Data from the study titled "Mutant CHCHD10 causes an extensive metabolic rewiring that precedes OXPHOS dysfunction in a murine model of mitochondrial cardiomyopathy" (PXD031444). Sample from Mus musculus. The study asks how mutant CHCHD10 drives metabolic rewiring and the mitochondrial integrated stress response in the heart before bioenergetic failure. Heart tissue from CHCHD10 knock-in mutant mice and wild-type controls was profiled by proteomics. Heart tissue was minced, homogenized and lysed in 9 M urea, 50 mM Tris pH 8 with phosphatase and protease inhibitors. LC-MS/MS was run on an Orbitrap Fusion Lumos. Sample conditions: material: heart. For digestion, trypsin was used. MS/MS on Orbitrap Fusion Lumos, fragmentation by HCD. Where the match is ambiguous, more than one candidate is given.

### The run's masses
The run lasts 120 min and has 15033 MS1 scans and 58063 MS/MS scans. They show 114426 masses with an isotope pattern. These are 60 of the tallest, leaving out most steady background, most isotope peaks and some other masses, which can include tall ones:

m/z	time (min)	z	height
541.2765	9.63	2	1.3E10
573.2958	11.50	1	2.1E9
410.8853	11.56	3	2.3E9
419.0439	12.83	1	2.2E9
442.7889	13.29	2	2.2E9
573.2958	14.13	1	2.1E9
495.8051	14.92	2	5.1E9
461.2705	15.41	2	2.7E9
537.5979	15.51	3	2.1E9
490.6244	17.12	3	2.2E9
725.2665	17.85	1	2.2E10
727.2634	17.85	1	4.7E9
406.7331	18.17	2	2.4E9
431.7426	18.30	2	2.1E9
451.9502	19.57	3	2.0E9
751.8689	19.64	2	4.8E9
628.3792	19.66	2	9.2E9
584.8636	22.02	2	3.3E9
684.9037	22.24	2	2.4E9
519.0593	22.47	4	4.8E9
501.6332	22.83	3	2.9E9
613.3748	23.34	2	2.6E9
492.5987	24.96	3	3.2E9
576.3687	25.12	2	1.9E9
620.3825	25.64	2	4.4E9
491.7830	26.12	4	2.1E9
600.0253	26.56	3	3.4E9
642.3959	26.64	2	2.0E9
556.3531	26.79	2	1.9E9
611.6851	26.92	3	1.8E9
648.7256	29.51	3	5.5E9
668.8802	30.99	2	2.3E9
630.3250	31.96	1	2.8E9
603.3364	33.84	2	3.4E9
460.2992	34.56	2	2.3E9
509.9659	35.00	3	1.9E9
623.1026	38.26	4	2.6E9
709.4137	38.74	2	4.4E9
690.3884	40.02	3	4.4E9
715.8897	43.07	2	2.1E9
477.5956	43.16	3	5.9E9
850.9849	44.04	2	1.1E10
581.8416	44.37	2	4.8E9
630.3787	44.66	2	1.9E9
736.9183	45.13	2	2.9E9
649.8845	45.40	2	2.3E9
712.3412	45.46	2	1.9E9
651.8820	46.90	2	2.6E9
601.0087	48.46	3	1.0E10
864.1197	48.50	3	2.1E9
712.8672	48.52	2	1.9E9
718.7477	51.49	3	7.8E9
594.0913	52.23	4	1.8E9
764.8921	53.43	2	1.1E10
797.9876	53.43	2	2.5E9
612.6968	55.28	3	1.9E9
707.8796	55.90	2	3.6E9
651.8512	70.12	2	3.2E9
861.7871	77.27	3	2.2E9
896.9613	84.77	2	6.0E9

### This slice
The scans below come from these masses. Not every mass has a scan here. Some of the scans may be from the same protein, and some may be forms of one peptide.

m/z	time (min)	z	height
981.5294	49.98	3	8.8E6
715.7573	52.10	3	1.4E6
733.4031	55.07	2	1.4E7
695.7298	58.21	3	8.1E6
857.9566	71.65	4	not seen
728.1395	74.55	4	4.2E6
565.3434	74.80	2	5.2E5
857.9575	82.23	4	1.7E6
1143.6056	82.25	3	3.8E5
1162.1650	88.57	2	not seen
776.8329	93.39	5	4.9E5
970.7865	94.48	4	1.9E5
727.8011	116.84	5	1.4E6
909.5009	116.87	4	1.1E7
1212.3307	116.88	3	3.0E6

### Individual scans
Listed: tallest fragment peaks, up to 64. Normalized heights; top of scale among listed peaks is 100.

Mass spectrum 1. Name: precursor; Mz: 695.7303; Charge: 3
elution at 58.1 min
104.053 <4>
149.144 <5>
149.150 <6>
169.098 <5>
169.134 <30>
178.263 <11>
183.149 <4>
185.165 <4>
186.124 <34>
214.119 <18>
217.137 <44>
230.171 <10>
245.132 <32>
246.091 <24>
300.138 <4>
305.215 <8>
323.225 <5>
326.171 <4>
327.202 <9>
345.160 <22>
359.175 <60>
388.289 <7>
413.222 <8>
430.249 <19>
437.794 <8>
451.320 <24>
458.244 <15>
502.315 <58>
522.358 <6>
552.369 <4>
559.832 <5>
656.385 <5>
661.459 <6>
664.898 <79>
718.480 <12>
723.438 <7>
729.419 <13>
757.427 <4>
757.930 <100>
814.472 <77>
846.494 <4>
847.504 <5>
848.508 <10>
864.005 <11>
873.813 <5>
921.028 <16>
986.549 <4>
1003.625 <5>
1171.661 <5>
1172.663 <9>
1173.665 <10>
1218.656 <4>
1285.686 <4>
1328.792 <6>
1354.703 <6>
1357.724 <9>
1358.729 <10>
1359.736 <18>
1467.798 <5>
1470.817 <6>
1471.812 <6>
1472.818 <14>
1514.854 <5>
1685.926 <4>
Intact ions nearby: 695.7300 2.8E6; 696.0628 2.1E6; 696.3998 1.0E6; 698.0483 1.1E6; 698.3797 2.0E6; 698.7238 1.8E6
Shortlist:
1. IMNVIGEPIDERGPIK(tmtpro) [confident, 99%]
Protein: ATP synthase F(1) complex catalytic subunit beta, mitochondrial (Atp5f1b, P56480)
Marked peaks:
m/z 451.320: y1
m/z 661.459: y3
m/z 718.480: y4
m/z 437.794: y5^2
m/z 1003.625: y6
m/z 502.315: y6^2
m/z 559.832: y7^2
m/z 1328.792: y9
m/z 664.898: y9^2
m/z 729.419: y10^2
m/z 1514.854: y11
m/z 757.930: y11^2
m/z 814.472: y12^2
m/z 864.005: y13^2
m/z 921.028: y14^2
m/z 986.549: y15^2
m/z 245.132: b2
m/z 359.175: b3
m/z 458.244: b4
m/z 656.385: y9-NH3^2
m/z 217.137: a2
m/z 430.249: a4
m/z 186.124: internal NV-CO
m/z 214.119: internal NV
m/z 246.091: internal MN
m/z 326.171: internal PID
m/z 327.202: internal NVI
m/z 345.160: internal MNV
m/z 104.053: Imm-M
m/z 305.215: intact tag

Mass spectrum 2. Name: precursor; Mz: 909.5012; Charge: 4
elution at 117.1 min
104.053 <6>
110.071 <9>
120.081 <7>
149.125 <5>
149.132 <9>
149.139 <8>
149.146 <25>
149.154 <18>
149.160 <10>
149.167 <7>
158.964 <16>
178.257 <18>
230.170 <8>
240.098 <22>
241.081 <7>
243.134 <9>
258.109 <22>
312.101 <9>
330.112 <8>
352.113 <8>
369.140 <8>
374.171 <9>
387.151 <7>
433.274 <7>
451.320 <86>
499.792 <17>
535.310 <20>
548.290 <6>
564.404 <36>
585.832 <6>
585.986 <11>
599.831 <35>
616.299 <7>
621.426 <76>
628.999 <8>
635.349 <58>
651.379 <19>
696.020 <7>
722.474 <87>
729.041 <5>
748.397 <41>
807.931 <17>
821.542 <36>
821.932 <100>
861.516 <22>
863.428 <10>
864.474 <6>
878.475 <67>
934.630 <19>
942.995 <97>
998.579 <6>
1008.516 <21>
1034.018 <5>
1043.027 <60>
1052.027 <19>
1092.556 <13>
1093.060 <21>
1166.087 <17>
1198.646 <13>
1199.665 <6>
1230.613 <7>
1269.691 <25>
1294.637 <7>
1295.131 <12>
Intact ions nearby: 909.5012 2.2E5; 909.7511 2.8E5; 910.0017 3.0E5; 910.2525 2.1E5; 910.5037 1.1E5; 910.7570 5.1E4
Shortlist:
1. (tmtpro)-QFAPIHAEAPEFIEMSVEQEILVTGIK(tmtpro) [confident, 99%]
Protein: ATP synthase F(1) complex catalytic subunit beta, mitochondrial (Atp5f1b, P56480)
Marked peaks:
m/z 451.320: y1
m/z 564.404: y2
m/z 621.426: y3
m/z 722.474: y4
m/z 821.542: y5
m/z 934.630: y6
m/z 433.274: b1
m/z 651.379: b3
m/z 861.516: b5
m/z 998.579: b6
m/z 499.792: b6^2
m/z 535.310: b7^2
m/z 1198.646: b8
m/z 599.831: b8^2
m/z 1269.691: b9
m/z 635.349: b9^2
m/z 748.397: b11^2
m/z 821.932: b12^2
m/z 878.475: b13^2
m/z 942.995: b14^2
m/z 1008.516: b15^2
m/z 1052.027: b16^2
m/z 1166.087: b18^2
m/z 1294.637: b20^2
m/z 1043.027: b16-H2O^2
m/z 1092.556: b17-H2O^2
m/z 1093.060: b17-NH3^2
m/z 240.098: internal EQ-H2O
m/z 243.134: internal IE
m/z 258.109: internal EQ
m/z 369.140: internal EQE-H2O
m/z 374.171: internal PEF
m/z 387.151: internal EQE
m/z 616.299: internal PEFIE
m/z 104.053: Imm-M
m/z 110.071: Imm-H
m/z 120.081: Imm-F
m/z 1295.131: b20^2 13C

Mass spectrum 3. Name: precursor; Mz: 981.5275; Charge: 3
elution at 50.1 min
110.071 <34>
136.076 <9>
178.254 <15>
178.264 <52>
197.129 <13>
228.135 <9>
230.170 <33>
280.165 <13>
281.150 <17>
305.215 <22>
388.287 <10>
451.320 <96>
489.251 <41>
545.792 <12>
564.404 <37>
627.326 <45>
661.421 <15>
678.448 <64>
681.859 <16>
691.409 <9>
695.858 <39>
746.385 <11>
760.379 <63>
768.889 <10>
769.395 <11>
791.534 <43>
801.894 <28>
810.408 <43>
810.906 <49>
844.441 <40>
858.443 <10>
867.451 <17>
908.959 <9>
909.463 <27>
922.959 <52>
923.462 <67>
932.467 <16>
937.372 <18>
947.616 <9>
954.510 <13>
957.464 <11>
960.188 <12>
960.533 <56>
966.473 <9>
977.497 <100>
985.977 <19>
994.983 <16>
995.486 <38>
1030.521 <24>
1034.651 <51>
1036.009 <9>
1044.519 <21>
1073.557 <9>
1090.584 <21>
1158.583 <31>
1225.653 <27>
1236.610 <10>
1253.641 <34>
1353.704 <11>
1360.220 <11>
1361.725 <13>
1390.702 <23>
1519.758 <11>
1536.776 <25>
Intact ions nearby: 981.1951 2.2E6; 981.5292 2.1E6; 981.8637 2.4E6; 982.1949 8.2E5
Shortlist:
1. (tmtpro)-TREGNDLYHEM(ox)IESGVINLK(tmtpro) [confident, 99%]
Protein: ATP synthase F(1) complex catalytic subunit beta, mitochondrial (Atp5f1b, P56480)
Marked peaks:
m/z 451.320: y1
m/z 564.404: y2
m/z 678.448: y3
m/z 791.534: y4
m/z 947.616: y6
m/z 1034.651: y7
m/z 691.409: b3
m/z 977.497: b6
m/z 489.251: b6^2
m/z 1090.584: b7
m/z 545.792: b7^2
m/z 1253.641: b8
m/z 627.326: b8^2
m/z 1390.702: b9
m/z 695.858: b9^2
m/z 1519.758: b10
m/z 760.379: b10^2
m/z 661.421: y3-NH3
m/z 1073.557: b7-NH3
m/z 1236.610: b8-NH3
m/z 1225.653: a8
m/z 960.188: precursor-CH4SO^3
m/z 228.135: internal IN
m/z 110.071: Imm-H
m/z 136.076: Imm-Y
m/z 305.215: intact tag

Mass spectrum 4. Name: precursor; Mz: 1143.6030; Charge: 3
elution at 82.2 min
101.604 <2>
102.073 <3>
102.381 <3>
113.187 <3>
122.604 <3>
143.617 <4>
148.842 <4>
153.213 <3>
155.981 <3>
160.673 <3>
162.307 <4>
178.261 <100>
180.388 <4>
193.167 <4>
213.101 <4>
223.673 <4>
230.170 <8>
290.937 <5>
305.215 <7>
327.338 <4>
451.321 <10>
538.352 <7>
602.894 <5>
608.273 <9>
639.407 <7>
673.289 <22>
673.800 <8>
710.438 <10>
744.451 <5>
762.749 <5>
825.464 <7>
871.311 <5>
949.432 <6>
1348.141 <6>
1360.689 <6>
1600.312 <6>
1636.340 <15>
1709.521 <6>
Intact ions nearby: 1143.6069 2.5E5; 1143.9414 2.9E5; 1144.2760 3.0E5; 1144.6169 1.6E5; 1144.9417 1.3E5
Shortlist:
1. TREGNDLYHEMIESGVINLK(tmtpro)DATSK(tmtpro) [fairly confident, 90%]
Protein: ATP synthase F(1) complex catalytic subunit beta, mitochondrial (Atp5f1b, P56480)
Marked peaks:
m/z 451.321: y1
m/z 538.352: y2
m/z 639.407: y3
m/z 710.438: y4
m/z 825.464: y5
m/z 673.289: b6
m/z 949.432: b8
m/z 608.273: b10^2
m/z 673.800: b11^2
m/z 305.215: intact tag

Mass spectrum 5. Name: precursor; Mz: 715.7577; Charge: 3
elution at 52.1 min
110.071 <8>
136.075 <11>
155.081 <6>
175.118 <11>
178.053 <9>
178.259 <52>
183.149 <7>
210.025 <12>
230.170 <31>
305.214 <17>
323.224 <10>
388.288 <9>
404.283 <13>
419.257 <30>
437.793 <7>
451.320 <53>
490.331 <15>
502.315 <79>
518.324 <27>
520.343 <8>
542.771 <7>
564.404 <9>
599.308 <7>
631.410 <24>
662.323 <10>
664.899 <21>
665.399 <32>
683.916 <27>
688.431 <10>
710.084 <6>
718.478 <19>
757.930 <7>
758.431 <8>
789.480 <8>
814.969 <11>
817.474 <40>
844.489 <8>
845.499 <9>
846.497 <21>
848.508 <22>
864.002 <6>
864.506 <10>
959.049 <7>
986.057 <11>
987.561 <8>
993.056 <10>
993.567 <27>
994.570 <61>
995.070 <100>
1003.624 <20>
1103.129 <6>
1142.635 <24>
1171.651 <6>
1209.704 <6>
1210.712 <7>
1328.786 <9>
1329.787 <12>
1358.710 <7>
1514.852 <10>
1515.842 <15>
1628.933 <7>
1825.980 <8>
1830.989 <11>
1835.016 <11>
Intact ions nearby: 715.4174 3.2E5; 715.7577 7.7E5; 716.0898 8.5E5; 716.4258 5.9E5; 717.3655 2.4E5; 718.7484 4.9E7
Relative to scan 1, the neutral mass is about 60.08 Da heavier. The peaks in common include that scan's y5^2, y6, y6^2, y9, y9^2, y11, y11^2 and y13^2. Shifted by that mass: that scan's b3 to 419.257 (b1 here), b4 to 518.324 (b2 here).
Shortlist:
1. (tmtpro)-NVIGEPIDERGPIK(tmtpro) [confident, 99%]
Protein: ATP synthase F(1) complex catalytic subunit beta, mitochondrial (Atp5f1b, P56480)
Marked peaks:
m/z 451.320: y1
m/z 564.404: y2
m/z 718.478: y4
m/z 437.793: y5^2
m/z 1003.624: y6
m/z 502.315: y6^2
m/z 1328.786: y9
m/z 664.899: y9^2
m/z 1514.852: y11
m/z 757.930: y11^2
m/z 864.002: y13^2
m/z 419.257: b1
m/z 518.324: b2
m/z 631.410: b3
m/z 688.431: b4
m/z 817.474: b5
m/z 1142.635: b8
m/z 490.331: a2
m/z 789.480: a5
m/z 710.084: precursor-NH3^3
m/z 305.214: intact tag
m/z 665.399: y9^2 13C
m/z 758.431: y11^2 13C
m/z 864.506: y13^2 13C
m/z 1329.787: y9 13C
m/z 1515.842: y11 13C

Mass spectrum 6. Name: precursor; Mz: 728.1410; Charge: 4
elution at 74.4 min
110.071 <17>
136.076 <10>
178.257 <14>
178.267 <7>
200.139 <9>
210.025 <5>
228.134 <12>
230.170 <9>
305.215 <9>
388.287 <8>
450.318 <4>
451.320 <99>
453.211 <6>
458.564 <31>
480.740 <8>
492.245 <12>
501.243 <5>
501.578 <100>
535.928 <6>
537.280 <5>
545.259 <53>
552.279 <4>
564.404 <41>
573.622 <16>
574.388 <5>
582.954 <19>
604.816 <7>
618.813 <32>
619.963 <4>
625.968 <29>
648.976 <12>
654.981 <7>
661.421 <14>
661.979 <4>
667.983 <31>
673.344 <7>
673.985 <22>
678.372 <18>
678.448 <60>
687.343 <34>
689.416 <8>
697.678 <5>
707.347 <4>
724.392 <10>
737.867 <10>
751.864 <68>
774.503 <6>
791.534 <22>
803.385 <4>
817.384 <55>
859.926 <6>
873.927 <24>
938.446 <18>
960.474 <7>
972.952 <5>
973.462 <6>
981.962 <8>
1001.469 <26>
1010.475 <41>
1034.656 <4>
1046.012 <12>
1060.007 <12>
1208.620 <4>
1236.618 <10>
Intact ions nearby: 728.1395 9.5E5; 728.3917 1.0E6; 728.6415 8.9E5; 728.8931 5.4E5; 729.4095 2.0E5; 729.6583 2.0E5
Compared with scan 3, this peptide measures about 33.03 Da lighter. Shared peaks include scan 3's y1, y2, y3, y4 and y7.
Shortlist:
1. (tmtpro)-TREGN(-nh3)DLYHEMIESGVINLK(tmtpro) [leaning, 70%]
Protein: ATP synthase F(1) complex catalytic subunit beta, mitochondrial (Atp5f1b, P56480), if the peptide is right
Marked peaks:
m/z 451.320: y1
m/z 564.404: y2
m/z 678.448: y3
m/z 791.534: y4
m/z 1034.656: y7
m/z 960.474: b6
m/z 480.740: b6^2
m/z 537.280: b7^2
m/z 1236.618: b8
m/z 618.813: b8^2
m/z 687.343: b9^2
m/z 458.564: b9^3
m/z 751.864: b10^2
m/z 501.578: b10^3
m/z 817.384: b11^2
m/z 545.259: b11^3
m/z 873.927: b12^2
m/z 582.954: b12^3
m/z 938.446: b13^2
m/z 625.968: b13^3
m/z 981.962: b14^2
m/z 654.981: b14^3
m/z 1010.475: b15^2
m/z 673.985: b15^3
m/z 1060.007: b16^2
m/z 661.421: y3-NH3
m/z 774.503: y4-NH3
m/z 972.952: b14-H2O^2
m/z 1001.469: b15-H2O^2
m/z 1208.620: a8
m/z 200.139: internal IN-CO
m/z 228.134: internal IN
m/z 110.071: Imm-H
m/z 136.076: Imm-Y
m/z 305.215: intact tag
m/z 973.462: b14-H2O^2 13C

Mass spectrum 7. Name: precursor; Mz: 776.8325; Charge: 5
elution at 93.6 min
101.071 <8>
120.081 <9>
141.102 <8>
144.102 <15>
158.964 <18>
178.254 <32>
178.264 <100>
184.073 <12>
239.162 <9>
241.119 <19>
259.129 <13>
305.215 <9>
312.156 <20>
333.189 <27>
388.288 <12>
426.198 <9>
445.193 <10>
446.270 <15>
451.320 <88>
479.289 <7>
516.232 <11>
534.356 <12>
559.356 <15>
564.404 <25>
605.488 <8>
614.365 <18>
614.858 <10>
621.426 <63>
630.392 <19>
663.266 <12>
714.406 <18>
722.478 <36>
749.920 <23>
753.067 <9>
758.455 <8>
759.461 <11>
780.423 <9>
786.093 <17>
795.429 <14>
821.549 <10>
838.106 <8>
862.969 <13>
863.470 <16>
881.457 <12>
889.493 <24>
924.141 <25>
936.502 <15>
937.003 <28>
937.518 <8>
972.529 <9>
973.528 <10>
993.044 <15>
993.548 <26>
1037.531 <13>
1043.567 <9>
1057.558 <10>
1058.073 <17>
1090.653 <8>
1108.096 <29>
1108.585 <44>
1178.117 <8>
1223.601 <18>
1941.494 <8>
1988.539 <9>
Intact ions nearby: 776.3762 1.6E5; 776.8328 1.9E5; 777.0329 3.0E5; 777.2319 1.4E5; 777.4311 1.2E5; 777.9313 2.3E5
Compared with scan 2, this peptide measures about 245.15 Da heavier. Shared peaks include scan 2's y1, y2, y3, y4 and y5.
Shortlist:
1. TK(tmtpro)QFAPIHAEAPEFIEM(ox)SVEQEILVTGIK(tmtpro) [fairly confident, 90%]
Protein: ATP synthase F(1) complex catalytic subunit beta, mitochondrial (Atp5f1b, P56480)
Marked peaks:
m/z 451.320: y1
m/z 564.404: y2
m/z 621.426: y3
m/z 722.478: y4
m/z 821.549: y5
m/z 534.356: b2
m/z 1090.653: b7
m/z 614.365: b8^2
m/z 714.406: b10^2
m/z 749.920: b11^2
m/z 862.969: b13^2
m/z 936.502: b14^2
m/z 993.044: b15^2
m/z 1057.558: b16^2
m/z 758.455: y11-NH3^2
m/z 101.071: Imm-Q
m/z 120.081: Imm-F
m/z 305.215: intact tag
m/z 863.470: b13^2 13C
m/z 937.003: b14^2 13C
m/z 993.548: b15^2 13C

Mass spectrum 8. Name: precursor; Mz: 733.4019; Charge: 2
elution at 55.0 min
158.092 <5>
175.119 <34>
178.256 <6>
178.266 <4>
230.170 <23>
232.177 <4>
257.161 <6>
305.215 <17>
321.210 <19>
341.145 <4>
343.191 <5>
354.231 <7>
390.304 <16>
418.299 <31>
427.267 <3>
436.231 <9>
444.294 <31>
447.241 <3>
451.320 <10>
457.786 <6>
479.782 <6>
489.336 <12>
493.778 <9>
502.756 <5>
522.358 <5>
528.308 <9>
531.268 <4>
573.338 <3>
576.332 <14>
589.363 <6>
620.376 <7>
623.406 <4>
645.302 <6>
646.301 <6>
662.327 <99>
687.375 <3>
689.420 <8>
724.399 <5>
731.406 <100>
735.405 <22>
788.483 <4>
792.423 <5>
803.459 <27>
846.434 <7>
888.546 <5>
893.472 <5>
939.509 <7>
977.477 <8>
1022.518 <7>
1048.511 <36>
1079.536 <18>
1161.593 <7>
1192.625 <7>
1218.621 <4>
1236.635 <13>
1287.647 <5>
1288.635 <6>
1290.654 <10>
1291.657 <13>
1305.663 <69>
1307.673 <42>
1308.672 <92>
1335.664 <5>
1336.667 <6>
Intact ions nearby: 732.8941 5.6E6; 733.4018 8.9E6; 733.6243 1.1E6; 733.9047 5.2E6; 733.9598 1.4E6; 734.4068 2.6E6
Shortlist:
1. (tmtpro)-IAMDGTEGLVR [confident, 99%]
Protein: ATP synthase F(1) complex catalytic subunit beta, mitochondrial (Atp5f1b, P56480)
Marked peaks:
m/z 175.119: y1
m/z 444.294: y4
m/z 573.338: y5
m/z 731.406: y7
m/z 846.434: y8
m/z 977.477: y9
m/z 1048.511: y10
m/z 418.299: b1
m/z 489.336: b2
m/z 620.376: b3
m/z 735.405: b4
m/z 792.423: b5
m/z 893.472: b6
m/z 1022.518: b7
m/z 1079.536: b8
m/z 1192.625: b9
m/z 158.092: y1-NH3
m/z 257.161: y2-NH3
m/z 427.267: y4-NH3
m/z 390.304: a1
m/z 724.399: precursor-H2O^2
m/z 305.215: intact tag

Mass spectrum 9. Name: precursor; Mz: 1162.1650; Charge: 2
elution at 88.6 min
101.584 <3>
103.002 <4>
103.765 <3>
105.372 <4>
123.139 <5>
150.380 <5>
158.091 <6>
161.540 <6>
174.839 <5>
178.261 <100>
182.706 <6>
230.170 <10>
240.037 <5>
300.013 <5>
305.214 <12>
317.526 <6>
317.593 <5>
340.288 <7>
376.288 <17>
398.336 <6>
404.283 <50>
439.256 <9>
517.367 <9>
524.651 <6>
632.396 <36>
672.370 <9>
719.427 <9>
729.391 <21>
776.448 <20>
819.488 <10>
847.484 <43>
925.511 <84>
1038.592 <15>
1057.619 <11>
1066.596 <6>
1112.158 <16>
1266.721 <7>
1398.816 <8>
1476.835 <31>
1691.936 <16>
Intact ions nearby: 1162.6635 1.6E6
Shortlist:
1. (tmtpro)-VLDSGAPIK(succ)IPVGPETLGR [fairly confident, 90%]
Protein: ATP synthase F(1) complex catalytic subunit beta, mitochondrial (Atp5f1b, P56480)
Marked peaks:
m/z 672.370: y6
m/z 729.391: y7
m/z 925.511: y9
m/z 1038.592: y10
m/z 1476.835: y13
m/z 1691.936: y16
m/z 404.283: b1
m/z 517.367: b2
m/z 632.396: b3
m/z 719.427: b4
m/z 776.448: b5
m/z 847.484: b6
m/z 1057.619: b8
m/z 1398.816: b10
m/z 158.091: y1-NH3
m/z 1066.596: b18-NH3^2
m/z 376.288: a1
m/z 819.488: a6
m/z 439.256: internal PIK(succ)
m/z 305.214: intact tag

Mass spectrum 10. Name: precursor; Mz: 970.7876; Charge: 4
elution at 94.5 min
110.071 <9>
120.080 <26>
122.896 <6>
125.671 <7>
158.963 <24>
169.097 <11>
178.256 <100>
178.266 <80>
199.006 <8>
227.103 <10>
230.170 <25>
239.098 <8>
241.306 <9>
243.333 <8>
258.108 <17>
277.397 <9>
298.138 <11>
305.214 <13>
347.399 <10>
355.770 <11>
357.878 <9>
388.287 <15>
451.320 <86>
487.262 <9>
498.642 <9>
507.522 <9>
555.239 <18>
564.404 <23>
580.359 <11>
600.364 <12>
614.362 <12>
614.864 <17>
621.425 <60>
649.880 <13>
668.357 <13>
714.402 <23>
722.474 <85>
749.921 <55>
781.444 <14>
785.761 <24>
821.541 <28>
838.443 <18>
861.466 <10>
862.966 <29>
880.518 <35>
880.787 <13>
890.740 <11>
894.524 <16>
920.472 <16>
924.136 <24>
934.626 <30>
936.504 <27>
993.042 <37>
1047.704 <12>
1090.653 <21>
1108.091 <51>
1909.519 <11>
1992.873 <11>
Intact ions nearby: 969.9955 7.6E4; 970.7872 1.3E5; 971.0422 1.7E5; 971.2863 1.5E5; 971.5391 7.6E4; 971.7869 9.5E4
Same neutral mass as scan 7, in a different charge state. The peaks in common include that scan's b13^2, b14^2, b15^2, y1, y2, y3, y4 and y5.
Shortlist:
1. TK(tmtpro)QFAPIHAEAPEFIEM(ox)SVEQEILVTGIK(tmtpro) [confident, 99%]
Protein: ATP synthase F(1) complex catalytic subunit beta, mitochondrial (Atp5f1b, P56480)
Marked peaks:
m/z 451.320: y1
m/z 564.404: y2
m/z 621.425: y3
m/z 722.474: y4
m/z 821.541: y5
m/z 934.626: y6
m/z 1047.704: y7
m/z 880.518: b5
m/z 1090.653: b7
m/z 614.362: b8^2
m/z 649.880: b9^2
m/z 714.402: b10^2
m/z 749.921: b11^2
m/z 862.966: b13^2
m/z 936.504: b14^2
m/z 993.042: b15^2
m/z 169.097: internal AP
m/z 227.103: internal PE
m/z 258.108: internal EQ
m/z 298.138: internal EAP
m/z 110.071: Imm-H
m/z 120.080: Imm-F
m/z 305.214: intact tag
m/z 614.864: b8^2 13C

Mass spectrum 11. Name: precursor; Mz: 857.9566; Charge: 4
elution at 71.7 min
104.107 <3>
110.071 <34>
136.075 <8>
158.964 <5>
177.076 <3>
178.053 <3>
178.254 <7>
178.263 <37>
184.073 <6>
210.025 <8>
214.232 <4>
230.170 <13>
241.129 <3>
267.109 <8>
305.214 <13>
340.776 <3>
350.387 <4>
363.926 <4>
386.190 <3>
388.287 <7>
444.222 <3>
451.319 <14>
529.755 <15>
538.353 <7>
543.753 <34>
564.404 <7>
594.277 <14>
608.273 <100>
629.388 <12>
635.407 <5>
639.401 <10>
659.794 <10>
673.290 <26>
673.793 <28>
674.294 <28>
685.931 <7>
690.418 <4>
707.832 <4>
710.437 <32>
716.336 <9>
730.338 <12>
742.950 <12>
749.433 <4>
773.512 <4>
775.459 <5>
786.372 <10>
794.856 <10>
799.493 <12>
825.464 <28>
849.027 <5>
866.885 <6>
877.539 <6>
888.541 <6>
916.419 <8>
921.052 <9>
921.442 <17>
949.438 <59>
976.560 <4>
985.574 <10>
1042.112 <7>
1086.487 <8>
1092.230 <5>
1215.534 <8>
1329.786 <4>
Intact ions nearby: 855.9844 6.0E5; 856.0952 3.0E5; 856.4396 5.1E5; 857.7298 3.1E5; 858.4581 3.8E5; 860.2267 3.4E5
The same neutral mass as scan 4, in a different charge state, but 11 min earlier. The peaks in common include scan 4's b8, b10^2, b11^2, y1, y2, y3, y4 and y5.
Shortlist:
1. TREGNDLYHEMIESGVINLK(tmtpro)DATSK(tmtpro) [confident, 99%]
Protein: ATP synthase F(1) complex catalytic subunit beta, mitochondrial (Atp5f1b, P56480)
Marked peaks:
m/z 451.319: y1
m/z 538.353: y2
m/z 639.401: y3
m/z 710.437: y4
m/z 825.464: y5
m/z 629.388: y6^2
m/z 685.931: y7^2
m/z 742.950: y8^2
m/z 799.493: y9^2
m/z 849.027: y10^2
m/z 877.539: y11^2
m/z 921.052: y12^2
m/z 985.574: y13^2
m/z 1042.112: y14^2
m/z 444.222: b4
m/z 673.290: b6
m/z 786.372: b7
m/z 949.438: b8
m/z 1086.487: b9
m/z 543.753: b9^2
m/z 1215.534: b10
m/z 608.273: b10^2
m/z 673.793: b11^2
m/z 730.338: b12^2
m/z 794.856: b13^2
m/z 866.885: b15^2
m/z 916.419: b16^2
m/z 241.129: b2-NH3
m/z 921.442: a8
m/z 267.109: internal HE
m/z 775.459: internal NLK(tmtpro)D
m/z 110.071: Imm-H
m/z 136.075: Imm-Y
m/z 305.214: intact tag
m/z 674.294: b11^2 13C

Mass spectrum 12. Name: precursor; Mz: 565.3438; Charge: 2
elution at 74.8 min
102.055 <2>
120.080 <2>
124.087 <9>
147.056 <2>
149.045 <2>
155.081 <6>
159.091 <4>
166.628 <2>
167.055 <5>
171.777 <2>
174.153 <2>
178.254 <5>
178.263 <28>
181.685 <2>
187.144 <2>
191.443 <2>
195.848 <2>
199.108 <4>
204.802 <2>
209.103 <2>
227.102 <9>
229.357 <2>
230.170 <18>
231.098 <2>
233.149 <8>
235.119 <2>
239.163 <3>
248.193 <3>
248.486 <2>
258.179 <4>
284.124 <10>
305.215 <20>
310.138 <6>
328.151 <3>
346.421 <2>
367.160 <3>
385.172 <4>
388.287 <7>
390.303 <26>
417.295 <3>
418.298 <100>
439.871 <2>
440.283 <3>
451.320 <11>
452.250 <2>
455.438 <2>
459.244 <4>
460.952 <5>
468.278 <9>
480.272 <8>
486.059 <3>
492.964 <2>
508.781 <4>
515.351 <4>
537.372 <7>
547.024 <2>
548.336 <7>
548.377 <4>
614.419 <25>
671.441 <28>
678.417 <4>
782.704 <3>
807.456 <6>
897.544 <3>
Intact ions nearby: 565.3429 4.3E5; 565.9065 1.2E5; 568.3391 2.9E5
Shortlist:
1. (tmtpro)-IPVGPETL [fairly confident, 90%]
Protein: ATP synthase F(1) complex catalytic subunit beta, mitochondrial (Atp5f1b, P56480)
Marked peaks:
m/z 233.149: y2
m/z 459.244: y4
m/z 418.298: b1
m/z 515.351: b2
m/z 614.419: b3
m/z 671.441: b4
m/z 897.544: b6
m/z 390.303: a1
m/z 155.081: internal GP
m/z 199.108: internal PE-CO
m/z 227.102: internal PE
m/z 231.098: internal ET
m/z 284.124: internal GPE
m/z 310.138: internal PET-H2O
m/z 328.151: internal PET
m/z 385.172: internal GPET
m/z 102.055: Imm-E
m/z 305.215: intact tag

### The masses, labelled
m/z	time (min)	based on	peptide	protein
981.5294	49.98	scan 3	(tmtpro)-TREGNDLYHEM(ox)IESGVINLK(tmtpro)	Atp5f1b
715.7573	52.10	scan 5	(tmtpro)-NVIGEPIDERGPIK(tmtpro)	Atp5f1b
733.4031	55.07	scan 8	(tmtpro)-IAMDGTEGLVR	Atp5f1b
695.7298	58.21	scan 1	IMNVIGEPIDERGPIK(tmtpro)	Atp5f1b
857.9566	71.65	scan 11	TREGNDLYHEMIESGVINLK(tmtpro)DATSK(tmtpro)	Atp5f1b
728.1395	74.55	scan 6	(tmtpro)-TREGN(-nh3)DLYHEMIESGVINLK(tmtpro) (uncertain)	Atp5f1b, if the peptide is right
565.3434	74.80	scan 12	(tmtpro)-IPVGPETL	Atp5f1b
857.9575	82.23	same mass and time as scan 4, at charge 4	TREGNDLYHEMIESGVINLK(tmtpro)DATSK(tmtpro)	Atp5f1b
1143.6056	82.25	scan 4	TREGNDLYHEMIESGVINLK(tmtpro)DATSK(tmtpro)	Atp5f1b
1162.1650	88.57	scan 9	(tmtpro)-VLDSGAPIK(succ)IPVGPETLGR	Atp5f1b
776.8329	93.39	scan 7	TK(tmtpro)QFAPIHAEAPEFIEM(ox)SVEQEILVTGIK(tmtpro)	Atp5f1b
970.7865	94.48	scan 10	TK(tmtpro)QFAPIHAEAPEFIEM(ox)SVEQEILVTGIK(tmtpro)	Atp5f1b
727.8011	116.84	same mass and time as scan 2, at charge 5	(tmtpro)-QFAPIHAEAPEFIEMSVEQEILVTGIK(tmtpro)	Atp5f1b
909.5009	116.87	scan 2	(tmtpro)-QFAPIHAEAPEFIEMSVEQEILVTGIK(tmtpro)	Atp5f1b
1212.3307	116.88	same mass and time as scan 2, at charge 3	(tmtpro)-QFAPIHAEAPEFIEMSVEQEILVTGIK(tmtpro)	Atp5f1b

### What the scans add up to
- Scans 1, 2, 3, 4, 5, 7, 8, 9, 10, 11 and 12: 9 peptides of ATP synthase F(1) complex catalytic subunit beta, mitochondrial (Atp5f1b, P56480). These scans cover residues 111-121, 125-188 and 240-264 of its 529 residues. Scan 6 may belong here too.